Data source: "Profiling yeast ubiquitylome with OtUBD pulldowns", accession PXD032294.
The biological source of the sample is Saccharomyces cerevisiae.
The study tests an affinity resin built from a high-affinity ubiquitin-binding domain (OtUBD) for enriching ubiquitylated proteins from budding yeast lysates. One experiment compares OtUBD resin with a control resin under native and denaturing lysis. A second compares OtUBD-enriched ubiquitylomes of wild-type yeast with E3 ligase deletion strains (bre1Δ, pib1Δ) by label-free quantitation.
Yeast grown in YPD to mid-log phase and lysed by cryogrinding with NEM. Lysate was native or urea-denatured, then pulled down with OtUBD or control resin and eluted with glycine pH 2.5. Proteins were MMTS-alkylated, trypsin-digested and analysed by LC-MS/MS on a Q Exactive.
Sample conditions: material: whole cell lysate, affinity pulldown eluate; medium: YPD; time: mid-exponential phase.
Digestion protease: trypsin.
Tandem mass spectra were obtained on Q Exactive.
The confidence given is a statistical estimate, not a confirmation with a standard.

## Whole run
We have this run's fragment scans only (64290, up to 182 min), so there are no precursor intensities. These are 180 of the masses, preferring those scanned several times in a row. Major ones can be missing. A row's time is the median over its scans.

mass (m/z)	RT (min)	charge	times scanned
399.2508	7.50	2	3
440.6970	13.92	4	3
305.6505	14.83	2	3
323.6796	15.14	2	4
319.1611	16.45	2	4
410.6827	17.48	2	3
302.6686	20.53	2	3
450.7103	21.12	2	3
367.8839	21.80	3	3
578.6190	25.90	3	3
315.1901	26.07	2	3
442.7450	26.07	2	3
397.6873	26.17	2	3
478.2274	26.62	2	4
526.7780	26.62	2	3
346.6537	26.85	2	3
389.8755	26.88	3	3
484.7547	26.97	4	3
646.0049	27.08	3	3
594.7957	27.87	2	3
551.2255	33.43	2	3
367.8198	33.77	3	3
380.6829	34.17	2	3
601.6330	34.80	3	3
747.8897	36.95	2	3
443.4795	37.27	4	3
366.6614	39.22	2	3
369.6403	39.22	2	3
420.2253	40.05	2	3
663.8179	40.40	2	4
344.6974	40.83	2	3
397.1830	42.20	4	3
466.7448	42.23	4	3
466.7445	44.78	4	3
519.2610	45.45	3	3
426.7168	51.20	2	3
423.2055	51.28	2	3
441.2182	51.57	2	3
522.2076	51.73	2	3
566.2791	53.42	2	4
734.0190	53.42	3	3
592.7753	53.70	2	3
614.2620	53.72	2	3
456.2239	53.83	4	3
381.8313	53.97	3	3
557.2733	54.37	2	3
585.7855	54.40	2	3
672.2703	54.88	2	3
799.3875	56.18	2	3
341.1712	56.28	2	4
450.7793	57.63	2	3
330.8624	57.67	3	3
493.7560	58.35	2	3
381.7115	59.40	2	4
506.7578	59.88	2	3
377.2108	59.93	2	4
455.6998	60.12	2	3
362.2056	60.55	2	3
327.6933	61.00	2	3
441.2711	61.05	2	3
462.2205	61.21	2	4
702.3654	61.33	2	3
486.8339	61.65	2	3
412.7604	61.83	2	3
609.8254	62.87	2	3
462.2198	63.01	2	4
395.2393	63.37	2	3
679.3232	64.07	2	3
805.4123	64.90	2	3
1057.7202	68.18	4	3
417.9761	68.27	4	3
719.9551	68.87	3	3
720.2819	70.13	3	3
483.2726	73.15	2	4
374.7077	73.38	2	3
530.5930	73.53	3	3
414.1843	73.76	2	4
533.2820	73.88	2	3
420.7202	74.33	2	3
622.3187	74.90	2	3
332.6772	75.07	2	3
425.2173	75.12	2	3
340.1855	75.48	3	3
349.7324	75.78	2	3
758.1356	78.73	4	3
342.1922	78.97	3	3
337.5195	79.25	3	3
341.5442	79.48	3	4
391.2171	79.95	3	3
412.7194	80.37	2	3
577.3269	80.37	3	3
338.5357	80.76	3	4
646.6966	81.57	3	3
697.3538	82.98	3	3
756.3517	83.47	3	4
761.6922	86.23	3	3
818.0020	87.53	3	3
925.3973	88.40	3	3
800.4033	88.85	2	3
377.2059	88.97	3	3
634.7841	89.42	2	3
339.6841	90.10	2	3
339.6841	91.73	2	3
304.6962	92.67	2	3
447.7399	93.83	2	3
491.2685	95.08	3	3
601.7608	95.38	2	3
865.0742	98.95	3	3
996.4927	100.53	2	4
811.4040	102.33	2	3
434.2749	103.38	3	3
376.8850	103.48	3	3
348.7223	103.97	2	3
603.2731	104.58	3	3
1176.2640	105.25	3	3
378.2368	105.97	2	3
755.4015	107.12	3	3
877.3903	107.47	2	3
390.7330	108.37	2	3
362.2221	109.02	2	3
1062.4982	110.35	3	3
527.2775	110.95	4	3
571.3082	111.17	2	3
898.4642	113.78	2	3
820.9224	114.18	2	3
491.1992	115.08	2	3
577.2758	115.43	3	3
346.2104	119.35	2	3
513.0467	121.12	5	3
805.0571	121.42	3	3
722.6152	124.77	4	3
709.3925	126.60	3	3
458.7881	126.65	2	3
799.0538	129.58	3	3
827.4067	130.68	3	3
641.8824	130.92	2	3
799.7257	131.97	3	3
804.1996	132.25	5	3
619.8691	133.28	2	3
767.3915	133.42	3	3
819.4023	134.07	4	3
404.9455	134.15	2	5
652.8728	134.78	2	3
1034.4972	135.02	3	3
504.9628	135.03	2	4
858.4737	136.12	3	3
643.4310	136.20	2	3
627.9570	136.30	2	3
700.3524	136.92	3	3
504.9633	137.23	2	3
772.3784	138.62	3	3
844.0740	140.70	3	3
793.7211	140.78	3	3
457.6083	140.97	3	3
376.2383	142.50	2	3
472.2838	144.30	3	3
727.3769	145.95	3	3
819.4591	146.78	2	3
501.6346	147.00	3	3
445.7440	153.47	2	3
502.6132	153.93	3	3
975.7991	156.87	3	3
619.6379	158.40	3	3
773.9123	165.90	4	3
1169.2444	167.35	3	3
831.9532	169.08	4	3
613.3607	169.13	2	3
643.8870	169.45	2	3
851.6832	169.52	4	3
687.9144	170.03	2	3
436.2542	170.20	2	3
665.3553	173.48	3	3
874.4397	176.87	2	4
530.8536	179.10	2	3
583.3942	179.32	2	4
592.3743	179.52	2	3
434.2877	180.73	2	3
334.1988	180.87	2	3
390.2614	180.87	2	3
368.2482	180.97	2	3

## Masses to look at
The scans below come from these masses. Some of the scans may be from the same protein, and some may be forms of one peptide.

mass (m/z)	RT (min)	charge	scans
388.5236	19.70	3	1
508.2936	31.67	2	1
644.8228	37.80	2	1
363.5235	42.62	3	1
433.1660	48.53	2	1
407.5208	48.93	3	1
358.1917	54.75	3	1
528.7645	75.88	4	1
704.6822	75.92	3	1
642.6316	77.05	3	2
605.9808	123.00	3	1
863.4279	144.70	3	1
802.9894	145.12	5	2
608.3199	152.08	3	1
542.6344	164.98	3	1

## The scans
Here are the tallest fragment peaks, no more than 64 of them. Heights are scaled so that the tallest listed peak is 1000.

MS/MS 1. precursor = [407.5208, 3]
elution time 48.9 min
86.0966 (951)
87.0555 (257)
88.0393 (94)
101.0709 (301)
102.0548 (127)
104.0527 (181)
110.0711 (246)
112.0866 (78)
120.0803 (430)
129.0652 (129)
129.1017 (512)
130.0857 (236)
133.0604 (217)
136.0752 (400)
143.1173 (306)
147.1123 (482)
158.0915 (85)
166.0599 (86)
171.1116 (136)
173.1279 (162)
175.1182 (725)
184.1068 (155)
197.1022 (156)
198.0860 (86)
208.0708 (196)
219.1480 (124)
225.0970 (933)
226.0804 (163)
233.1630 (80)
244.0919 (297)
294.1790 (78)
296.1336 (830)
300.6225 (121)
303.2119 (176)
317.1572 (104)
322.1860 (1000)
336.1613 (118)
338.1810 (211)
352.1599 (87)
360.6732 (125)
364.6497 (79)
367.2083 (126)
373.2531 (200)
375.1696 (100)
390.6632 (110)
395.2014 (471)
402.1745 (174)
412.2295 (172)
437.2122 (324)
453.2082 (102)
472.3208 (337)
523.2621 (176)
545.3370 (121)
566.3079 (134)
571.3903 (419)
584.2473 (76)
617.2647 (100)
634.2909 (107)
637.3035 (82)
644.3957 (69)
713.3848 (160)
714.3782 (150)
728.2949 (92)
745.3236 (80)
Rank 1: SHAVQNM[Oxidation]DFR
Match confidence: confident, 99%
Not ruled out: none
From: Cell membrane protein YLR413W (YLR413W, Q06689)
Assigned peaks:
86.0966 (951) = unknown
87.0555 (257) = imm(N)
88.0393 (94) = imm(D)
101.0709 (301) = imm(Q)
102.0548 (127) = unknown
104.0527 (181) = imm(M)
110.0711 (246) = imm(H)
112.0866 (78) = imm(R-17)
120.0803 (430) = imm(F)
129.0652 (129) = unknown
129.1017 (512) = unknown
130.0857 (236) = unknown
133.0604 (217) = unknown
136.0752 (400) = unknown
143.1173 (306) = unknown
147.1123 (482) = unknown
158.0915 (85) = y1-17
166.0599 (86) = unknown
171.1116 (136) = unknown
173.1279 (162) = unknown
175.1182 (725) = y1
184.1068 (155) = unknown
197.1022 (156) = a2
198.0860 (86) = unknown
208.0708 (196) = unknown
219.1480 (124) = unknown
225.0970 (933) = b2
226.0804 (163) = unknown
233.1630 (80) = unknown
244.0919 (297) = unknown
294.1790 (78) = unknown
296.1336 (830) = b3
300.6225 (121) = unknown
303.2119 (176) = unknown
317.1572 (104) = unknown
322.1860 (1000) = y2
336.1613 (118) = unknown
338.1810 (211) = unknown
352.1599 (87) = unknown
360.6732 (125) = unknown
364.6497 (79) = unknown
367.2083 (126) = a4
373.2531 (200) = unknown
375.1696 (100) = unknown
390.6632 (110) = unknown
395.2014 (471) = b4
402.1745 (174) = unknown
412.2295 (172) = unknown
437.2122 (324) = y3
453.2082 (102) = unknown
472.3208 (337) = unknown
523.2621 (176) = b5
545.3370 (121) = unknown
566.3079 (134) = unknown
571.3903 (419) = unknown
584.2473 (76) = y4
617.2647 (100) = unknown
634.2909 (107) = y5-64
637.3035 (82) = b6
644.3957 (69) = unknown
713.3848 (160) = unknown
714.3782 (150) = unknown
728.2949 (92) = unknown
745.3236 (80) = unknown

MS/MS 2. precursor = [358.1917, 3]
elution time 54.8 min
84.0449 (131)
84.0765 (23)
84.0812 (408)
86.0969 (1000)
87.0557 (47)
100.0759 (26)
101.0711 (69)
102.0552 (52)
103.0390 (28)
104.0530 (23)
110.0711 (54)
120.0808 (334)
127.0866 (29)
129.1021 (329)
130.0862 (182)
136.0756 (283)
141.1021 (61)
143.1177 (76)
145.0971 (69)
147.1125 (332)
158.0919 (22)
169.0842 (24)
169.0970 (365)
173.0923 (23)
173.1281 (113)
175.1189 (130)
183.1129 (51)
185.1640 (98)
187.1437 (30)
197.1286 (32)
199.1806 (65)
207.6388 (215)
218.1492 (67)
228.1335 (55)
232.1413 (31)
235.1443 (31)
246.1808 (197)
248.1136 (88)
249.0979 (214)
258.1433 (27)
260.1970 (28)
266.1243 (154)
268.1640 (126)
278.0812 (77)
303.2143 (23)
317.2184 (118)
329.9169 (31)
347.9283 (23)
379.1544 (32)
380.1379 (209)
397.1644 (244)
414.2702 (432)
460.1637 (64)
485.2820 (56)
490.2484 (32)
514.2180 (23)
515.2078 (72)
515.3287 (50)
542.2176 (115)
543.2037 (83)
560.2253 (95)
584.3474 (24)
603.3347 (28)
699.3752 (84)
Rank 1: QHMYVPAVK
Match confidence: confident, 99%
Not ruled out: none
From: Cell membrane protein YLR413W (YLR413W, Q06689)
Assigned peaks:
84.0449 (131) = imm(Q-17)
84.0765 (23) = unknown
84.0812 (408) = imm(K-17)
86.0969 (1000) = unknown
87.0557 (47) = unknown
100.0759 (26) = unknown
101.0711 (69) = a1
102.0552 (52) = unknown
103.0390 (28) = unknown
104.0530 (23) = imm(M)
110.0711 (54) = imm(H)
120.0808 (334) = unknown
127.0866 (29) = unknown
129.1021 (329) = y1-18
130.0862 (182) = y1-17
136.0756 (283) = imm(Y)
141.1021 (61) = internal PA-28
143.1177 (76) = unknown
145.0971 (69) = unknown
147.1125 (332) = y1
158.0919 (22) = unknown
169.0842 (24) = unknown
169.0970 (365) = internal PA
173.0923 (23) = unknown
173.1281 (113) = unknown
175.1189 (130) = unknown
183.1129 (51) = unknown
185.1640 (98) = unknown
187.1437 (30) = unknown
197.1286 (32) = internal VP
199.1806 (65) = unknown
207.6388 (215) = y4^2
218.1492 (67) = unknown
228.1335 (55) = unknown
232.1413 (31) = unknown
235.1443 (31) = unknown
246.1808 (197) = y2
248.1136 (88) = b2-18
249.0979 (214) = b2-17
258.1433 (27) = unknown
260.1970 (28) = unknown
266.1243 (154) = b2
268.1640 (126) = internal VPA
278.0812 (77) = unknown
303.2143 (23) = unknown
317.2184 (118) = y3
329.9169 (31) = unknown
347.9283 (23) = unknown
379.1544 (32) = b3-18
380.1379 (209) = b3-17
397.1644 (244) = b3
414.2702 (432) = y4
460.1637 (64) = unknown
485.2820 (56) = unknown
490.2484 (32) = unknown
514.2180 (23) = unknown
515.2078 (72) = unknown
515.3287 (50) = unknown
542.2176 (115) = b4-18
543.2037 (83) = b4-17
560.2253 (95) = b4
584.3474 (24) = unknown
603.3347 (28) = unknown
699.3752 (84) = unknown

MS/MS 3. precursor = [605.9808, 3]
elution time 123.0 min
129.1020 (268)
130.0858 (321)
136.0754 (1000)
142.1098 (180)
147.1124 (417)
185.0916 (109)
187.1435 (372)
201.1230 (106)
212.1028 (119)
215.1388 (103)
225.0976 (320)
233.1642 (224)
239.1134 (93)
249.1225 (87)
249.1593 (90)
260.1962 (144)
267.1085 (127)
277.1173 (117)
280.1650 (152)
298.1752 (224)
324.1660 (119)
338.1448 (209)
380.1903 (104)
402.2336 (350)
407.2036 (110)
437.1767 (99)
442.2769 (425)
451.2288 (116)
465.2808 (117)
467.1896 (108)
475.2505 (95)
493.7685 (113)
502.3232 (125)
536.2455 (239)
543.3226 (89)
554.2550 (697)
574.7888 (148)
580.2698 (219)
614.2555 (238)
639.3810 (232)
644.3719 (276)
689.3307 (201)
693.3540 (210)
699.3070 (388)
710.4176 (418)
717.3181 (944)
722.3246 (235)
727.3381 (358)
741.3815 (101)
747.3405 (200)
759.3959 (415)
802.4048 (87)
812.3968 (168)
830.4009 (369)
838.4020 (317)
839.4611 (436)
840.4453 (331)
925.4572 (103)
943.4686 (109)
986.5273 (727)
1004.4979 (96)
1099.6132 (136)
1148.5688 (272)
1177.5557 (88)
Rank 1: HSVTEYIFEAHEIIK
Match confidence: confident, 99%
Not ruled out: none
From: Cell division control protein 53 (CDC53, Q12018)
Assigned peaks:
129.1020 (268) = y1-18
130.0858 (321) = y1-17
136.0754 (1000) = imm(Y)
142.1098 (180) = unknown
147.1124 (417) = y1
185.0916 (109) = unknown
187.1435 (372) = y3^2
201.1230 (106) = internal VT
212.1028 (119) = unknown
215.1388 (103) = unknown
225.0976 (320) = b2
233.1642 (224) = unknown
239.1134 (93) = internal HE-28
249.1225 (87) = internal FE-28
249.1593 (90) = unknown
260.1962 (144) = y2
267.1085 (127) = internal HE
277.1173 (117) = internal FE
280.1650 (152) = unknown
298.1752 (224) = unknown
324.1660 (119) = b3
338.1448 (209) = internal EAH
380.1903 (104) = internal HEI
402.2336 (350) = unknown
407.2036 (110) = b4-18
437.1767 (99) = unknown
442.2769 (425) = unknown
451.2288 (116) = internal AHEI
465.2808 (117) = unknown
467.1896 (108) = internal EAHE
475.2505 (95) = unknown
493.7685 (113) = y8^2
502.3232 (125) = y4
536.2455 (239) = b5-18
543.3226 (89) = unknown
554.2550 (697) = b5
574.7888 (148) = unknown
580.2698 (219) = b10-18^2
614.2555 (238) = unknown
639.3810 (232) = y5
644.3719 (276) = unknown
689.3307 (201) = unknown
693.3540 (210) = unknown
699.3070 (388) = b6-18
710.4176 (418) = y6
717.3181 (944) = b6
722.3246 (235) = b12^2
727.3381 (358) = unknown
741.3815 (101) = unknown
747.3405 (200) = unknown
759.3959 (415) = unknown
802.4048 (87) = a7
812.3968 (168) = b7-18
830.4009 (369) = b7
838.4020 (317) = unknown
839.4611 (436) = y7
840.4453 (331) = unknown
925.4572 (103) = unknown
943.4686 (109) = unknown
986.5273 (727) = y8
1004.4979 (96) = unknown
1099.6132 (136) = y9
1148.5688 (272) = unknown
1177.5557 (88) = b10

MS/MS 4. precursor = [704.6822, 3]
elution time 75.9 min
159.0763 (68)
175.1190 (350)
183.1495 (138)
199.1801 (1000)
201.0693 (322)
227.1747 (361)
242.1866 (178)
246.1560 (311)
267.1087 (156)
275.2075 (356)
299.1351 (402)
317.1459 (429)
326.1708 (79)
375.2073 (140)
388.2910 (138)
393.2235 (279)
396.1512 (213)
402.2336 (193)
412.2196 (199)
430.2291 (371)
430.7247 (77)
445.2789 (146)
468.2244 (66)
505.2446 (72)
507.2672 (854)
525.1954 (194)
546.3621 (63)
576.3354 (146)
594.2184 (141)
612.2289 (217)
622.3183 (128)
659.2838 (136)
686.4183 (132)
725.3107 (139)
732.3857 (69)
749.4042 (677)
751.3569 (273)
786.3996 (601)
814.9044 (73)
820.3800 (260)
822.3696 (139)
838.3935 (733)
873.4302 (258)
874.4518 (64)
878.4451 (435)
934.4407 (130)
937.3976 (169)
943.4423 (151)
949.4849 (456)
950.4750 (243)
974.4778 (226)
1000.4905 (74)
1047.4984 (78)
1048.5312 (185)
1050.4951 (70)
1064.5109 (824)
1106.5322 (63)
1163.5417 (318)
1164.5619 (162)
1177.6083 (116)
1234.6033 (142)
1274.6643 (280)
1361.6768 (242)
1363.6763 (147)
Rank 1: IIEEHESPIDAEK[GG]NFAR
Match confidence: fairly confident, 90%
Not ruled out: none
From: Cell membrane protein YLR413W (YLR413W, Q06689)
Assigned peaks:
159.0763 (68) = unknown
175.1190 (350) = y1
183.1495 (138) = unknown
199.1801 (1000) = a2
201.0693 (322) = unknown
227.1747 (361) = b2
242.1866 (178) = unknown
246.1560 (311) = y2
267.1087 (156) = internal EH
275.2075 (356) = unknown
299.1351 (402) = unknown
317.1459 (429) = unknown
326.1708 (79) = internal PID
375.2073 (140) = y5^2
388.2910 (138) = unknown
393.2235 (279) = y3
396.1512 (213) = internal EEH
402.2336 (193) = unknown
412.2196 (199) = unknown
430.2291 (371) = unknown
430.7247 (77) = y6-18^2
445.2789 (146) = unknown
468.2244 (66) = b8^2
505.2446 (72) = unknown
507.2672 (854) = y4
525.1954 (194) = internal EEHE
546.3621 (63) = unknown
576.3354 (146) = unknown
594.2184 (141) = unknown
612.2289 (217) = unknown
622.3183 (128) = b5
659.2838 (136) = unknown
686.4183 (132) = unknown
725.3107 (139) = unknown
732.3857 (69) = y5-17
749.4042 (677) = y5
751.3569 (273) = b6
786.3996 (601) = unknown
814.9044 (73) = unknown
820.3800 (260) = b7-18
822.3696 (139) = unknown
838.3935 (733) = b7
873.4302 (258) = unknown
874.4518 (64) = unknown
878.4451 (435) = y6
934.4407 (130) = y15-18^2
937.3976 (169) = unknown
943.4423 (151) = y15^2
949.4849 (456) = y7
950.4750 (243) = unknown
974.4778 (226) = unknown
1000.4905 (74) = unknown
1047.4984 (78) = y8-17
1048.5312 (185) = b9
1050.4951 (70) = unknown
1064.5109 (824) = y8
1106.5322 (63) = unknown
1163.5417 (318) = b10
1164.5619 (162) = unknown
1177.6083 (116) = y9
1234.6033 (142) = b11
1274.6643 (280) = y10
1361.6768 (242) = y11
1363.6763 (147) = unknown

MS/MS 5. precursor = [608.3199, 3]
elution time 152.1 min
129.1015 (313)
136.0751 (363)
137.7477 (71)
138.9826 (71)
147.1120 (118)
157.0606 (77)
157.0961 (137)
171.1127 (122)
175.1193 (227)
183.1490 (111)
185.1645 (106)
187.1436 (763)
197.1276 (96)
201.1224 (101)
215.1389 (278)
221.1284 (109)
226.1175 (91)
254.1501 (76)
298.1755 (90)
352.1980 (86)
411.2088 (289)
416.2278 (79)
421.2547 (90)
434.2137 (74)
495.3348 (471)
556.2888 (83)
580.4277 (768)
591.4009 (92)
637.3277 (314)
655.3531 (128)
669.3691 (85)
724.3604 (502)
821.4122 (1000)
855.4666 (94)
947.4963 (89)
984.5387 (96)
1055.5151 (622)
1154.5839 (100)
Rank 1: IGFTLHVSFPSSEVFR
Match confidence: confident, 99%
Not ruled out: none
From: Trehalose synthase complex regulatory subunit TSL1 (TSL1, P38427)
Assigned peaks:
129.1015 (313) = unknown
136.0751 (363) = unknown
137.7477 (71) = unknown
138.9826 (71) = unknown
147.1120 (118) = unknown
157.0606 (77) = unknown
157.0961 (137) = unknown
171.1127 (122) = b2
175.1193 (227) = y1
183.1490 (111) = unknown
185.1645 (106) = unknown
187.1436 (763) = internal TL-28
197.1276 (96) = internal TL-18
201.1224 (101) = unknown
215.1389 (278) = internal TL
221.1284 (109) = unknown
226.1175 (91) = unknown
254.1501 (76) = unknown
298.1755 (90) = unknown
352.1980 (86) = internal TLH
411.2088 (289) = y7^2
416.2278 (79) = unknown
421.2547 (90) = y3
434.2137 (74) = unknown
495.3348 (471) = unknown
556.2888 (83) = unknown
580.4277 (768) = unknown
591.4009 (92) = unknown
637.3277 (314) = y5
655.3531 (128) = unknown
669.3691 (85) = b6
724.3604 (502) = y6
821.4122 (1000) = y7
855.4666 (94) = b8
947.4963 (89) = unknown
984.5387 (96) = b9-18
1055.5151 (622) = y9
1154.5839 (100) = y10

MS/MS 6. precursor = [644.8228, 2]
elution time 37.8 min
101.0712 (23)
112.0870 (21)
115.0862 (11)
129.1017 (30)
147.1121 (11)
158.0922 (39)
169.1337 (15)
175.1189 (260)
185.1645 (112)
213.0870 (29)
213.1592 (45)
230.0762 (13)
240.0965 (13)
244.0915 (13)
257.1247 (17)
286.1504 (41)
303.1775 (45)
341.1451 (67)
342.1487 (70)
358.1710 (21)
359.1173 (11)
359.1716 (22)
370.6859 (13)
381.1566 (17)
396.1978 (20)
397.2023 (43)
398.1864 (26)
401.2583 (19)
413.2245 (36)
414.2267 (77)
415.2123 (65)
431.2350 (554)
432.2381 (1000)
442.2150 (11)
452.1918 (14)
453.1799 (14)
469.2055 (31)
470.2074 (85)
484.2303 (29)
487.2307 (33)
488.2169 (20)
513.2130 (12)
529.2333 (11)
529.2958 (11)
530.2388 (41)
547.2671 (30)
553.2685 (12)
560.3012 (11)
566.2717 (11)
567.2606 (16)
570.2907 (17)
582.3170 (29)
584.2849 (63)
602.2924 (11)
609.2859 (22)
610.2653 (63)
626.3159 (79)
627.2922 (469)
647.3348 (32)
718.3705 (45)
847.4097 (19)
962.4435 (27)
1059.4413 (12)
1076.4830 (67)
Rank 1: LVNDEASEGQVK
Match confidence: fairly confident, 90%
Not ruled out: none
From: Trehalose synthase complex regulatory subunit TSL1 (TSL1, P38427)
Assigned peaks:
101.0712 (23) = imm(Q)
112.0870 (21) = unknown
115.0862 (11) = unknown
129.1017 (30) = y1-18
147.1121 (11) = y1
158.0922 (39) = unknown
169.1337 (15) = unknown
175.1189 (260) = unknown
185.1645 (112) = a2
213.0870 (29) = unknown
213.1592 (45) = b2
230.0762 (13) = unknown
240.0965 (13) = unknown
244.0915 (13) = unknown
257.1247 (17) = unknown
286.1504 (41) = unknown
303.1775 (45) = unknown
341.1451 (67) = unknown
342.1487 (70) = unknown
358.1710 (21) = unknown
359.1173 (11) = unknown
359.1716 (22) = unknown
370.6859 (13) = unknown
381.1566 (17) = unknown
396.1978 (20) = unknown
397.2023 (43) = unknown
398.1864 (26) = unknown
401.2583 (19) = unknown
413.2245 (36) = unknown
414.2267 (77) = unknown
415.2123 (65) = unknown
431.2350 (554) = unknown
432.2381 (1000) = unknown
442.2150 (11) = unknown
452.1918 (14) = unknown
453.1799 (14) = unknown
469.2055 (31) = unknown
470.2074 (85) = unknown
484.2303 (29) = unknown
487.2307 (33) = unknown
488.2169 (20) = unknown
513.2130 (12) = unknown
529.2333 (11) = unknown
529.2958 (11) = unknown
530.2388 (41) = unknown
547.2671 (30) = unknown
553.2685 (12) = unknown
560.3012 (11) = y5
566.2717 (11) = unknown
567.2606 (16) = unknown
570.2907 (17) = unknown
582.3170 (29) = unknown
584.2849 (63) = unknown
602.2924 (11) = unknown
609.2859 (22) = unknown
610.2653 (63) = unknown
626.3159 (79) = unknown
627.2922 (469) = unknown
647.3348 (32) = y6
718.3705 (45) = y7
847.4097 (19) = y8
962.4435 (27) = y9
1059.4413 (12) = unknown
1076.4830 (67) = y10

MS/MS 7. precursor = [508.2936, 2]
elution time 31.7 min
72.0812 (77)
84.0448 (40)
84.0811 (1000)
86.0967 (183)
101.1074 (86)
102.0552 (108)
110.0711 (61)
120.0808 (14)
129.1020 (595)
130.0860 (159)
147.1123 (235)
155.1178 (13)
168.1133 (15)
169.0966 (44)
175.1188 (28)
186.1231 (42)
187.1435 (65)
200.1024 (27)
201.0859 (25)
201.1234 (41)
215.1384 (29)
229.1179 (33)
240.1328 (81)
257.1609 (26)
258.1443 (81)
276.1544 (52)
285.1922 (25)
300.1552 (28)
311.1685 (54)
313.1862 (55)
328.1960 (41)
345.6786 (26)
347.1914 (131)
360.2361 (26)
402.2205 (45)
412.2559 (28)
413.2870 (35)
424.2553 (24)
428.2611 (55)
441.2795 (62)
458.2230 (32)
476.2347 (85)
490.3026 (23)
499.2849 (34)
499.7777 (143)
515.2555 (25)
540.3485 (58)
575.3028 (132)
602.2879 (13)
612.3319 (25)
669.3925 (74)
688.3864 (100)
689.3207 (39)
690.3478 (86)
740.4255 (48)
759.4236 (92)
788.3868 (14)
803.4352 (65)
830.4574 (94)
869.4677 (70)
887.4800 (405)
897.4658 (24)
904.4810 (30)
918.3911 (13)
Rank 1: KGAAIVEAEK
Match confidence: confident, 99%
Not ruled out: none
From: Cell membrane protein YLR413W (YLR413W, Q06689)
Assigned peaks:
72.0812 (77) = imm(V)
84.0448 (40) = imm(E-18)
84.0811 (1000) = imm(K-17)
86.0967 (183) = imm(L/I)
101.1074 (86) = a1
102.0552 (108) = imm(E)
110.0711 (61) = unknown
120.0808 (14) = unknown
129.1020 (595) = y1-18
130.0860 (159) = y1-17
147.1123 (235) = y1
155.1178 (13) = unknown
168.1133 (15) = b2-18
169.0966 (44) = b2-17
175.1188 (28) = unknown
186.1231 (42) = b2
187.1435 (65) = unknown
200.1024 (27) = internal GAA
201.0859 (25) = internal EA
201.1234 (41) = internal VE-28
215.1384 (29) = unknown
229.1179 (33) = internal VE
240.1328 (81) = b3-17
257.1609 (26) = b3
258.1443 (81) = y2-18
276.1544 (52) = y2
285.1922 (25) = unknown
300.1552 (28) = internal VEA
311.1685 (54) = b4-17
313.1862 (55) = internal GAAI
328.1960 (41) = b4
345.6786 (26) = unknown
347.1914 (131) = y3
360.2361 (26) = unknown
402.2205 (45) = unknown
412.2559 (28) = unknown
413.2870 (35) = a5
424.2553 (24) = b5-17
428.2611 (55) = unknown
441.2795 (62) = b5
458.2230 (32) = y4-18
476.2347 (85) = y4
490.3026 (23) = unknown
499.2849 (34) = p-18^2
499.7777 (143) = p-17^2
515.2555 (25) = unknown
540.3485 (58) = b6
575.3028 (132) = y5
602.2879 (13) = unknown
612.3319 (25) = unknown
669.3925 (74) = b7
688.3864 (100) = y6
689.3207 (39) = unknown
690.3478 (86) = unknown
740.4255 (48) = b8
759.4236 (92) = y7
788.3868 (14) = unknown
803.4352 (65) = unknown
830.4574 (94) = y8
869.4677 (70) = b9
887.4800 (405) = y9
897.4658 (24) = unknown
904.4810 (30) = unknown
918.3911 (13) = unknown

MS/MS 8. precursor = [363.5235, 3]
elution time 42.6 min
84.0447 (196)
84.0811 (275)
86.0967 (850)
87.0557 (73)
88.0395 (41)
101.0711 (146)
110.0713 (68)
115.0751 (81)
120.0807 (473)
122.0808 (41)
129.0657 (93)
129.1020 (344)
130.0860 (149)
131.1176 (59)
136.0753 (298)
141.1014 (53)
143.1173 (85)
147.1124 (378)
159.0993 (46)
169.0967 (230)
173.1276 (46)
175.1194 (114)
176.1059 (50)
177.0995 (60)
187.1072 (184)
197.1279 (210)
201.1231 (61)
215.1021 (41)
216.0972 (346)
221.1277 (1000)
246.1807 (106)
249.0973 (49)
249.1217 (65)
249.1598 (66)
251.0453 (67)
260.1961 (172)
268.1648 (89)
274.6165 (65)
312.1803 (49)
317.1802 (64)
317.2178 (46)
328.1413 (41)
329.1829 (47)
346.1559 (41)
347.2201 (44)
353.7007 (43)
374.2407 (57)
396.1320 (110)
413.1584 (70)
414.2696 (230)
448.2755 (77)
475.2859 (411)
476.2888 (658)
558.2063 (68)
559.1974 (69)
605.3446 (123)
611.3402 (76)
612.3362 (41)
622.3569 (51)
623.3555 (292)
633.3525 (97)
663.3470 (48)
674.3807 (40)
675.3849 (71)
Relative to scan 2, the neutral mass is about 16.00 Da heavier. Shared peaks include scan 2's y1, y2, y3 and y4. Moved by the same mass: that scan's b3 to 413.1584.
Rank 1: QHM[Oxidation]YVPAVK
Match confidence: confident, 99%
Not ruled out: none
From: Cell membrane protein YLR413W (YLR413W, Q06689)
Assigned peaks:
84.0447 (196) = imm(Q-17)
84.0811 (275) = imm(K-17)
86.0967 (850) = unknown
87.0557 (73) = unknown
88.0395 (41) = unknown
101.0711 (146) = a1
110.0713 (68) = imm(H)
115.0751 (81) = unknown
120.0807 (473) = unknown
122.0808 (41) = unknown
129.0657 (93) = unknown
129.1020 (344) = y1-18
130.0860 (149) = y1-17
131.1176 (59) = unknown
136.0753 (298) = imm(Y)
141.1014 (53) = unknown
143.1173 (85) = unknown
147.1124 (378) = y1
159.0993 (46) = unknown
169.0967 (230) = unknown
173.1276 (46) = unknown
175.1194 (114) = unknown
176.1059 (50) = unknown
177.0995 (60) = unknown
187.1072 (184) = unknown
197.1279 (210) = unknown
201.1231 (61) = unknown
215.1021 (41) = unknown
216.0972 (346) = unknown
221.1277 (1000) = unknown
246.1807 (106) = y2
249.0973 (49) = b2-17
249.1217 (65) = unknown
249.1598 (66) = unknown
251.0453 (67) = unknown
260.1961 (172) = unknown
268.1648 (89) = unknown
274.6165 (65) = unknown
312.1803 (49) = unknown
317.1802 (64) = unknown
317.2178 (46) = y3
328.1413 (41) = unknown
329.1829 (47) = unknown
346.1559 (41) = unknown
347.2201 (44) = unknown
353.7007 (43) = unknown
374.2407 (57) = unknown
396.1320 (110) = b3-17
413.1584 (70) = b3
414.2696 (230) = y4
448.2755 (77) = unknown
475.2859 (411) = unknown
476.2888 (658) = unknown
558.2063 (68) = b4-18
559.1974 (69) = b4-17
605.3446 (123) = unknown
611.3402 (76) = unknown
612.3362 (41) = unknown
622.3569 (51) = unknown
623.3555 (292) = unknown
633.3525 (97) = unknown
663.3470 (48) = unknown
674.3807 (40) = unknown
675.3849 (71) = unknown

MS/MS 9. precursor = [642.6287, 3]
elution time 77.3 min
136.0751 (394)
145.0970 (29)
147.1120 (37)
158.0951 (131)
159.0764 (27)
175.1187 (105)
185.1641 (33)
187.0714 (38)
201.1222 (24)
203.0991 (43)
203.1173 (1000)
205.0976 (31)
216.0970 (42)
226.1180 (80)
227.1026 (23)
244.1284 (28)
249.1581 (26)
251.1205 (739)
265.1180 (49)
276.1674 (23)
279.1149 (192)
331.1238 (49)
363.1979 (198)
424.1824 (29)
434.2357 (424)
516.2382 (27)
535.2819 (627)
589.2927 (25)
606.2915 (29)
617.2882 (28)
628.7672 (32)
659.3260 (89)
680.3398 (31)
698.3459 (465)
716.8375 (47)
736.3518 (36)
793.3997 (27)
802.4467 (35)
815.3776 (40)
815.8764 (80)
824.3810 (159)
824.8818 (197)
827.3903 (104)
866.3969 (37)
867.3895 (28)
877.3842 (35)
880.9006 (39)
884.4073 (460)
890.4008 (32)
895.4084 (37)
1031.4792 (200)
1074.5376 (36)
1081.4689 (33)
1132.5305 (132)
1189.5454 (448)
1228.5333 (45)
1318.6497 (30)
Rank 1: FMTNDKGTFGEYTASTR
Match confidence: confident, 99%
Not ruled out: none
From: a variant or close relative of Damage-control phosphatase YMR027W (YMR027W, Q04371)
Assigned peaks:
136.0751 (394) = imm(Y)
145.0970 (29) = unknown
147.1120 (37) = unknown
158.0951 (131) = y1-17
159.0764 (27) = internal GT
175.1187 (105) = y1
185.1641 (33) = unknown
187.0714 (38) = internal GE
201.1222 (24) = unknown
203.0991 (43) = unknown
203.1173 (1000) = unknown
205.0976 (31) = internal FG
216.0970 (42) = internal TN
226.1180 (80) = unknown
227.1026 (23) = unknown
244.1284 (28) = internal DK
249.1581 (26) = unknown
251.1205 (739) = a2
265.1180 (49) = internal YT
276.1674 (23) = y2
279.1149 (192) = b2
331.1238 (49) = internal TND
363.1979 (198) = y3
424.1824 (29) = unknown
434.2357 (424) = y4
516.2382 (27) = y9^2
535.2819 (627) = y5
589.2927 (25) = unknown
606.2915 (29) = unknown
617.2882 (28) = unknown
628.7672 (32) = unknown
659.3260 (89) = y12^2
680.3398 (31) = y6-18
698.3459 (465) = y6
716.8375 (47) = y13^2
736.3518 (36) = unknown
793.3997 (27) = unknown
802.4467 (35) = unknown
815.3776 (40) = y15-18^2
815.8764 (80) = y15-17^2
824.3810 (159) = y15^2
824.8818 (197) = y15^2 isotope
827.3903 (104) = y7
866.3969 (37) = y8-18
867.3895 (28) = y8-17
877.3842 (35) = b8-18
880.9006 (39) = y16-18^2
884.4073 (460) = y8
890.4008 (32) = unknown
895.4084 (37) = b8
1031.4792 (200) = y9
1074.5376 (36) = unknown
1081.4689 (33) = b10-18
1132.5305 (132) = y10
1189.5454 (448) = y11
1228.5333 (45) = b11
1318.6497 (30) = unknown

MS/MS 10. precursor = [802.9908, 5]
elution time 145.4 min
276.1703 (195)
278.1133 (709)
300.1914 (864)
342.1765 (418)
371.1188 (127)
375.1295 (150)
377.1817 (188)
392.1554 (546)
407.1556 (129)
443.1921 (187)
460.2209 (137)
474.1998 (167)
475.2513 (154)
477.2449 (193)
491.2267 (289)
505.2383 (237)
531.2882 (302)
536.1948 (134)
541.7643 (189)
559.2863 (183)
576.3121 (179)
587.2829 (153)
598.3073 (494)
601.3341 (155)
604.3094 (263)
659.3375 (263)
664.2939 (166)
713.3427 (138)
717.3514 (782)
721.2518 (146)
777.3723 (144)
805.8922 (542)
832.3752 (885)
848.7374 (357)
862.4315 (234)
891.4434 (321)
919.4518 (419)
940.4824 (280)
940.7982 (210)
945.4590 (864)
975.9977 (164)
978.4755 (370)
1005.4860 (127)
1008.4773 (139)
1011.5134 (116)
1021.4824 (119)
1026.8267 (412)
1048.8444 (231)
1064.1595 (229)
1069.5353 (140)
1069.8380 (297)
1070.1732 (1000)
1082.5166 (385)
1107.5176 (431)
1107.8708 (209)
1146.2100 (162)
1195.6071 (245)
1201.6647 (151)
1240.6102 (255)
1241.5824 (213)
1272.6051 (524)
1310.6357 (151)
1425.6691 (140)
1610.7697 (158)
Rank 1: SIVYNNIEGSDFKPYM[Oxidation]DALNIGKDDLHLDGELQDR
Match confidence: confident, 99%
Not ruled out: none
From: Cell membrane protein YLR413W (YLR413W, Q06689)
Assigned peaks:
276.1703 (195) = internal FK
278.1133 (709) = internal YN
300.1914 (864) = b3
342.1765 (418) = internal NNI
371.1188 (127) = unknown
375.1295 (150) = unknown
377.1817 (188) = internal VYN
392.1554 (546) = internal YNN
407.1556 (129) = internal GSDF
443.1921 (187) = unknown
460.2209 (137) = unknown
474.1998 (167) = unknown
475.2513 (154) = unknown
477.2449 (193) = unknown
491.2267 (289) = internal VYNN
505.2383 (237) = internal YNNI
531.2882 (302) = y4
536.1948 (134) = unknown
541.7643 (189) = y9^2
559.2863 (183) = b5-18
576.3121 (179) = unknown
587.2829 (153) = unknown
598.3073 (494) = y10^2
601.3341 (155) = unknown
604.3094 (263) = unknown
659.3375 (263) = unknown
664.2939 (166) = unknown
713.3427 (138) = y12^2
717.3514 (782) = y6
721.2518 (146) = unknown
777.3723 (144) = y13^2
805.8922 (542) = y14^2
832.3752 (885) = y7
848.7374 (357) = y22^3
862.4315 (234) = y15^2
891.4434 (321) = y23^3
919.4518 (419) = y16^2
940.4824 (280) = unknown
940.7982 (210) = unknown
945.4590 (864) = y8
975.9977 (164) = y17^2
978.4755 (370) = unknown
1005.4860 (127) = unknown
1008.4773 (139) = unknown
1011.5134 (116) = y18^2
1021.4824 (119) = unknown
1026.8267 (412) = y27^3
1048.8444 (231) = unknown
1064.1595 (229) = unknown
1069.5353 (140) = unknown
1069.8380 (297) = y28^3
1070.1732 (1000) = y28^3 isotope
1082.5166 (385) = y9
1107.5176 (431) = y29^3
1107.8708 (209) = unknown
1146.2100 (162) = unknown
1195.6071 (245) = y10
1201.6647 (151) = unknown
1240.6102 (255) = y22-64^2
1241.5824 (213) = unknown
1272.6051 (524) = y22^2
1310.6357 (151) = y11
1425.6691 (140) = y12
1610.7697 (158) = y14

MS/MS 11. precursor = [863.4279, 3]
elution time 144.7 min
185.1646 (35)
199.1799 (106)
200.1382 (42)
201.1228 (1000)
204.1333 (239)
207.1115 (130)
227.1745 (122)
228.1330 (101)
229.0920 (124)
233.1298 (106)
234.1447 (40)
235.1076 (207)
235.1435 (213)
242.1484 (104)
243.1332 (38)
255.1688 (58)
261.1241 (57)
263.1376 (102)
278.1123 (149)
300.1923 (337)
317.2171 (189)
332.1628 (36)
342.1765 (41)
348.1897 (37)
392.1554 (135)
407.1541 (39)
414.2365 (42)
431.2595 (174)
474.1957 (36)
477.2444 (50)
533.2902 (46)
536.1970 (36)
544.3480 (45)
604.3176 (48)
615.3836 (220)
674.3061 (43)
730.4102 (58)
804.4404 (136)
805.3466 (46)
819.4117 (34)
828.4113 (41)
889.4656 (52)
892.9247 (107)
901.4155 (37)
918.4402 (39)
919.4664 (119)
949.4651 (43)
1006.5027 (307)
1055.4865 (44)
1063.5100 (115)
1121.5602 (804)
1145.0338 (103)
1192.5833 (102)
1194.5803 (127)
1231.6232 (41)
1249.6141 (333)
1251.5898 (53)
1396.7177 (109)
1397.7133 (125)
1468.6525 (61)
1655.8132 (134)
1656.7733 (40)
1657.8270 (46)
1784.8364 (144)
Rank 1: SIVYNNIEGSDFKPYMDALNIGK
Match confidence: confident, 99%
Not ruled out: none
From: Cell membrane protein YLR413W (YLR413W, Q06689)
Assigned peaks:
185.1646 (35) = unknown
199.1799 (106) = unknown
200.1382 (42) = internal NI-28
201.1228 (1000) = b2
204.1333 (239) = y2
207.1115 (130) = unknown
227.1745 (122) = unknown
228.1330 (101) = internal NI
229.0920 (124) = internal NN
233.1298 (106) = internal PY-28
234.1447 (40) = unknown
235.1076 (207) = unknown
235.1435 (213) = internal VY-28
242.1484 (104) = unknown
243.1332 (38) = internal IE
255.1688 (58) = unknown
261.1241 (57) = internal PY
263.1376 (102) = internal VY
278.1123 (149) = internal YN
300.1923 (337) = b3
317.2171 (189) = y3
332.1628 (36) = unknown
342.1765 (41) = internal NNI
348.1897 (37) = unknown
392.1554 (135) = internal YNN
407.1541 (39) = internal GSDF
414.2365 (42) = y4-17
431.2595 (174) = y4
474.1957 (36) = unknown
477.2444 (50) = unknown
533.2902 (46) = unknown
536.1970 (36) = unknown
544.3480 (45) = y5
604.3176 (48) = unknown
615.3836 (220) = y6
674.3061 (43) = b6-17
730.4102 (58) = y7
804.4404 (136) = b7
805.3466 (46) = unknown
819.4117 (34) = y15-18^2
828.4113 (41) = y15^2
889.4656 (52) = unknown
892.9247 (107) = y16^2
901.4155 (37) = unknown
918.4402 (39) = unknown
919.4664 (119) = unknown
949.4651 (43) = y17^2
1006.5027 (307) = y18^2
1055.4865 (44) = unknown
1063.5100 (115) = y19^2
1121.5602 (804) = y10
1145.0338 (103) = y20^2
1192.5833 (102) = unknown
1194.5803 (127) = y21^2
1231.6232 (41) = unknown
1249.6141 (333) = unknown
1251.5898 (53) = unknown
1396.7177 (109) = y12
1397.7133 (125) = y12 isotope
1468.6525 (61) = unknown
1655.8132 (134) = y15
1656.7733 (40) = unknown
1657.8270 (46) = unknown
1784.8364 (144) = y16

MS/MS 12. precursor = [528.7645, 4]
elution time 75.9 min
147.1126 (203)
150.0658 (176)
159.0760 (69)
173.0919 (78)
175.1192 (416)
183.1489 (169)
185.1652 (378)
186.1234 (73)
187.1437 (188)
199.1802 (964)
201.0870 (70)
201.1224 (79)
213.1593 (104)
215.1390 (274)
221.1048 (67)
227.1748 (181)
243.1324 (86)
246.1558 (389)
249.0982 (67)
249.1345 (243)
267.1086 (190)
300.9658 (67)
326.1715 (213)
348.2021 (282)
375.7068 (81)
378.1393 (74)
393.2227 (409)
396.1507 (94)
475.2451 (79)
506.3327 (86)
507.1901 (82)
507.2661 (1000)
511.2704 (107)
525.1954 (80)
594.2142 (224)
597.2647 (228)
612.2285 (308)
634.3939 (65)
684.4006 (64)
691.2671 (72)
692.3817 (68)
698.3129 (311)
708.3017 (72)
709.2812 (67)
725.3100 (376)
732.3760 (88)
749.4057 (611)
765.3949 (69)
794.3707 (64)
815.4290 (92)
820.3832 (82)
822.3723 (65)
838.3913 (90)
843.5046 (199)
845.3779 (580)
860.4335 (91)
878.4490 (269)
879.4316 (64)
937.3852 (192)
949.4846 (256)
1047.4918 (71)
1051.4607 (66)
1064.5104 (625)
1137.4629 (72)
Same neutral mass as scan 4, in a different charge state and at about the same time. Shared peaks include that scan's y1, y2, y3, y4, y5, y6, y7 and y8.
Rank 1: IIEEHESPIDAEK[GG]NFAR
Match confidence: fairly confident, 90%
Not ruled out: none
From: Cell membrane protein YLR413W (YLR413W, Q06689)
Assigned peaks:
147.1126 (203) = unknown
150.0658 (176) = unknown
159.0760 (69) = unknown
173.0919 (78) = internal AE-28
175.1192 (416) = y1
183.1489 (169) = unknown
185.1652 (378) = unknown
186.1234 (73) = unknown
187.1437 (188) = unknown
199.1802 (964) = a2
201.0870 (70) = internal AE
201.1224 (79) = unknown
213.1593 (104) = unknown
215.1390 (274) = internal IE-28
221.1048 (67) = unknown
227.1748 (181) = b2
243.1324 (86) = internal IE
246.1558 (389) = y2
249.0982 (67) = internal EH-18
249.1345 (243) = unknown
267.1086 (190) = internal EH
300.9658 (67) = unknown
326.1715 (213) = internal PID
348.2021 (282) = unknown
375.7068 (81) = unknown
378.1393 (74) = internal EEH-18
393.2227 (409) = y3
396.1507 (94) = internal EEH
475.2451 (79) = y7^2
506.3327 (86) = unknown
507.1901 (82) = unknown
507.2661 (1000) = y4
511.2704 (107) = unknown
525.1954 (80) = internal EEHE
594.2142 (224) = unknown
597.2647 (228) = unknown
612.2285 (308) = unknown
634.3939 (65) = unknown
684.4006 (64) = unknown
691.2671 (72) = unknown
692.3817 (68) = unknown
698.3129 (311) = unknown
708.3017 (72) = unknown
709.2812 (67) = unknown
725.3100 (376) = unknown
732.3760 (88) = y5-17
749.4057 (611) = y5
765.3949 (69) = unknown
794.3707 (64) = unknown
815.4290 (92) = unknown
820.3832 (82) = b7-18
822.3723 (65) = unknown
838.3913 (90) = b7
843.5046 (199) = unknown
845.3779 (580) = unknown
860.4335 (91) = y6-18
878.4490 (269) = y6
879.4316 (64) = unknown
937.3852 (192) = unknown
949.4846 (256) = y7
1047.4918 (71) = y8-17
1051.4607 (66) = unknown
1064.5104 (625) = y8
1137.4629 (72) = unknown

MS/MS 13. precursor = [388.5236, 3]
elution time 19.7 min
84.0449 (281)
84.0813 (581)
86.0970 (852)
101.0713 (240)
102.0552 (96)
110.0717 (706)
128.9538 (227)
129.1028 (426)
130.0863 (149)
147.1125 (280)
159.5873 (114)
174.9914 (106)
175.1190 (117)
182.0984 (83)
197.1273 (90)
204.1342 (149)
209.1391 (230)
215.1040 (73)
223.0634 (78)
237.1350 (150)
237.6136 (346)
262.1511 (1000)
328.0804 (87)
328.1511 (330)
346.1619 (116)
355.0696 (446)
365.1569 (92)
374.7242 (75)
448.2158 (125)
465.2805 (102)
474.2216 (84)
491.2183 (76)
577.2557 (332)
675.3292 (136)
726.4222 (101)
Rank 1: HAHQLEADSR
Match confidence: confident, 99%
Not ruled out: none
From: RNA-binding protein SGN1 (SGN1, P40561)
Assigned peaks:
84.0449 (281) = imm(E-18)
84.0813 (581) = unknown
86.0970 (852) = imm(L/I)
101.0713 (240) = imm(Q)
102.0552 (96) = imm(E)
110.0717 (706) = imm(H)
128.9538 (227) = unknown
129.1028 (426) = unknown
130.0863 (149) = unknown
147.1125 (280) = unknown
159.5873 (114) = unknown
174.9914 (106) = unknown
175.1190 (117) = y1
182.0984 (83) = unknown
197.1273 (90) = unknown
204.1342 (149) = unknown
209.1391 (230) = unknown
215.1040 (73) = unknown
223.0634 (78) = unknown
237.1350 (150) = unknown
237.6136 (346) = b4^2
262.1511 (1000) = y2
328.0804 (87) = unknown
328.1511 (330) = b3-18
346.1619 (116) = b3
355.0696 (446) = unknown
365.1569 (92) = unknown
374.7242 (75) = unknown
448.2158 (125) = y4
465.2805 (102) = unknown
474.2216 (84) = b4
491.2183 (76) = unknown
577.2557 (332) = y5
675.3292 (136) = unknown
726.4222 (101) = unknown

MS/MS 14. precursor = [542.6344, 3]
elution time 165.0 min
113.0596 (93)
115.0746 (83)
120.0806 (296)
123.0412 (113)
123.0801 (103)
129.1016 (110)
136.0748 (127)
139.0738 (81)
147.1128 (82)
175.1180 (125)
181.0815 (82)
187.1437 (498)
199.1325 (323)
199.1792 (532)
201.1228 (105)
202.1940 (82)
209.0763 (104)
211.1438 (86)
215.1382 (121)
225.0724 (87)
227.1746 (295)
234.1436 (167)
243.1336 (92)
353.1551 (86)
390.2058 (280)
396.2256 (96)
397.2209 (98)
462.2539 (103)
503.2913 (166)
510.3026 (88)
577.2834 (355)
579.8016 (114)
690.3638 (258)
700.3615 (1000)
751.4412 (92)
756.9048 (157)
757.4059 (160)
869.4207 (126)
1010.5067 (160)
Rank 1: WPIIIQNAIDDLSK
Match confidence: confident, 99%
Not ruled out: none
From: Damage-control phosphatase YMR027W (YMR027W, Q04371)
Assigned peaks:
113.0596 (93) = unknown
115.0746 (83) = unknown
120.0806 (296) = unknown
123.0412 (113) = unknown
123.0801 (103) = unknown
129.1016 (110) = y1-18
136.0748 (127) = unknown
139.0738 (81) = unknown
147.1128 (82) = y1
175.1180 (125) = unknown
181.0815 (82) = unknown
187.1437 (498) = unknown
199.1325 (323) = unknown
199.1792 (532) = unknown
201.1228 (105) = unknown
202.1940 (82) = unknown
209.0763 (104) = unknown
211.1438 (86) = unknown
215.1382 (121) = unknown
225.0724 (87) = unknown
227.1746 (295) = unknown
234.1436 (167) = y2
243.1336 (92) = unknown
353.1551 (86) = unknown
390.2058 (280) = unknown
396.2256 (96) = unknown
397.2209 (98) = b3
462.2539 (103) = y4
503.2913 (166) = unknown
510.3026 (88) = b4
577.2834 (355) = y5
579.8016 (114) = unknown
690.3638 (258) = y6
700.3615 (1000) = unknown
751.4412 (92) = b6
756.9048 (157) = unknown
757.4059 (160) = unknown
869.4207 (126) = unknown
1010.5067 (160) = unknown

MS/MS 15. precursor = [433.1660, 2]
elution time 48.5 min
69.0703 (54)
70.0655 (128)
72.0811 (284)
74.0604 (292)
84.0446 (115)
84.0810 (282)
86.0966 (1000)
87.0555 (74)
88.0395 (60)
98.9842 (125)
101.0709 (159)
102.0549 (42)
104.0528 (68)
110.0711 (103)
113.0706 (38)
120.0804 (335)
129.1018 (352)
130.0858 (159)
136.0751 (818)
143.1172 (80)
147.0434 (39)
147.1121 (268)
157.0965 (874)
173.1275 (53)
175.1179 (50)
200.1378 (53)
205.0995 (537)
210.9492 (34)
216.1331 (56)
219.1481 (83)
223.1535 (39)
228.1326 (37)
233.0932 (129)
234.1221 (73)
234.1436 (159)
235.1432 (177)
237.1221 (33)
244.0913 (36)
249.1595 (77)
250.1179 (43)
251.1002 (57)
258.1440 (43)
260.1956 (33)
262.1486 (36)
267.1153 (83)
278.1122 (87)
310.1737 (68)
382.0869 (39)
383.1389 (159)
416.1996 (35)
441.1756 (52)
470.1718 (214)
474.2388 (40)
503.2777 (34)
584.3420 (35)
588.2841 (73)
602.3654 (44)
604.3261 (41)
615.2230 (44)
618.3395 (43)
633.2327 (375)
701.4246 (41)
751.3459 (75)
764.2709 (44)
Rank 1: TMYSC[Methylthio]SK
Match confidence: confident, 99%
Not ruled out: none
From: Cell membrane protein YLR413W (YLR413W, Q06689)
Assigned peaks:
69.0703 (54) = unknown
70.0655 (128) = unknown
72.0811 (284) = unknown
74.0604 (292) = a1
84.0446 (115) = unknown
84.0810 (282) = imm(K-17)
86.0966 (1000) = unknown
87.0555 (74) = unknown
88.0395 (60) = unknown
98.9842 (125) = unknown
101.0709 (159) = unknown
102.0549 (42) = unknown
104.0528 (68) = imm(M)
110.0711 (103) = unknown
113.0706 (38) = unknown
120.0804 (335) = unknown
129.1018 (352) = y1-18
130.0858 (159) = y1-17
136.0751 (818) = imm(Y)
143.1172 (80) = unknown
147.0434 (39) = unknown
147.1121 (268) = y1
157.0965 (874) = unknown
173.1275 (53) = unknown
175.1179 (50) = unknown
200.1378 (53) = unknown
205.0995 (537) = a2
210.9492 (34) = unknown
216.1331 (56) = y2-18
219.1481 (83) = unknown
223.1535 (39) = unknown
228.1326 (37) = unknown
233.0932 (129) = b2
234.1221 (73) = unknown
234.1436 (159) = y2
235.1432 (177) = unknown
237.1221 (33) = unknown
244.0913 (36) = unknown
249.1595 (77) = unknown
250.1179 (43) = unknown
251.1002 (57) = unknown
258.1440 (43) = unknown
260.1956 (33) = unknown
262.1486 (36) = unknown
267.1153 (83) = unknown
278.1122 (87) = unknown
310.1737 (68) = unknown
382.0869 (39) = unknown
383.1389 (159) = y3
416.1996 (35) = unknown
441.1756 (52) = unknown
470.1718 (214) = y4
474.2388 (40) = unknown
503.2777 (34) = unknown
584.3420 (35) = unknown
588.2841 (73) = unknown
602.3654 (44) = unknown
604.3261 (41) = unknown
615.2230 (44) = y5-18
618.3395 (43) = unknown
633.2327 (375) = y5
701.4246 (41) = unknown
751.3459 (75) = unknown
764.2709 (44) = y6

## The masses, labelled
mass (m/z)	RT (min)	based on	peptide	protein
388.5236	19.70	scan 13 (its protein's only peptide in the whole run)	HAHQLEADSR	SGN1 (rests on one peptide)
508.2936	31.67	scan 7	KGAAIVEAEK	YLR413W
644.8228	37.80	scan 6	LVNDEASEGQVK	TSL1
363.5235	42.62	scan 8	QHM[Oxidation]YVPAVK	YLR413W
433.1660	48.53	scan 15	TMYSC[Methylthio]SK	YLR413W
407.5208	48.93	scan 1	SHAVQNM[Oxidation]DFR	YLR413W
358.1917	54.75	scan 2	QHMYVPAVK	YLR413W
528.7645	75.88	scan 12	IIEEHESPIDAEK[GG]NFAR	YLR413W
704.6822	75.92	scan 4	IIEEHESPIDAEK[GG]NFAR	YLR413W
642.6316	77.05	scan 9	FMTNDKGTFGEYTASTR	a variant or close relative of YMR027W
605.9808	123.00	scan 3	HSVTEYIFEAHEIIK	CDC53
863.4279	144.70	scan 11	SIVYNNIEGSDFKPYMDALNIGK	YLR413W
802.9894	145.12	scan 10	SIVYNNIEGSDFKPYM[Oxidation]DALNIGKDDLHLDGELQDR	YLR413W
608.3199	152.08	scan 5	IGFTLHVSFPSSEVFR	TSL1
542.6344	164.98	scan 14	WPIIIQNAIDDLSK	YMR027W

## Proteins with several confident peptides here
- Scans 1, 2, 4, 7, 8, 10, 11, 12 and 15: 7 peptides of Cell membrane protein YLR413W (YLR413W, Q06689). These scans cover residues 470-530, 638-647 and 659-675 of its 675 residues.
- Scans 5 and 6: 2 peptides of Trehalose synthase complex regulatory subunit TSL1 (TSL1, P38427). These scans cover residues 498-513 and 1052-1063 of its 1098 residues.
- Scans 9 and 14: 2 peptides of Damage-control phosphatase YMR027W (YMR027W, Q04371) or of its close relatives.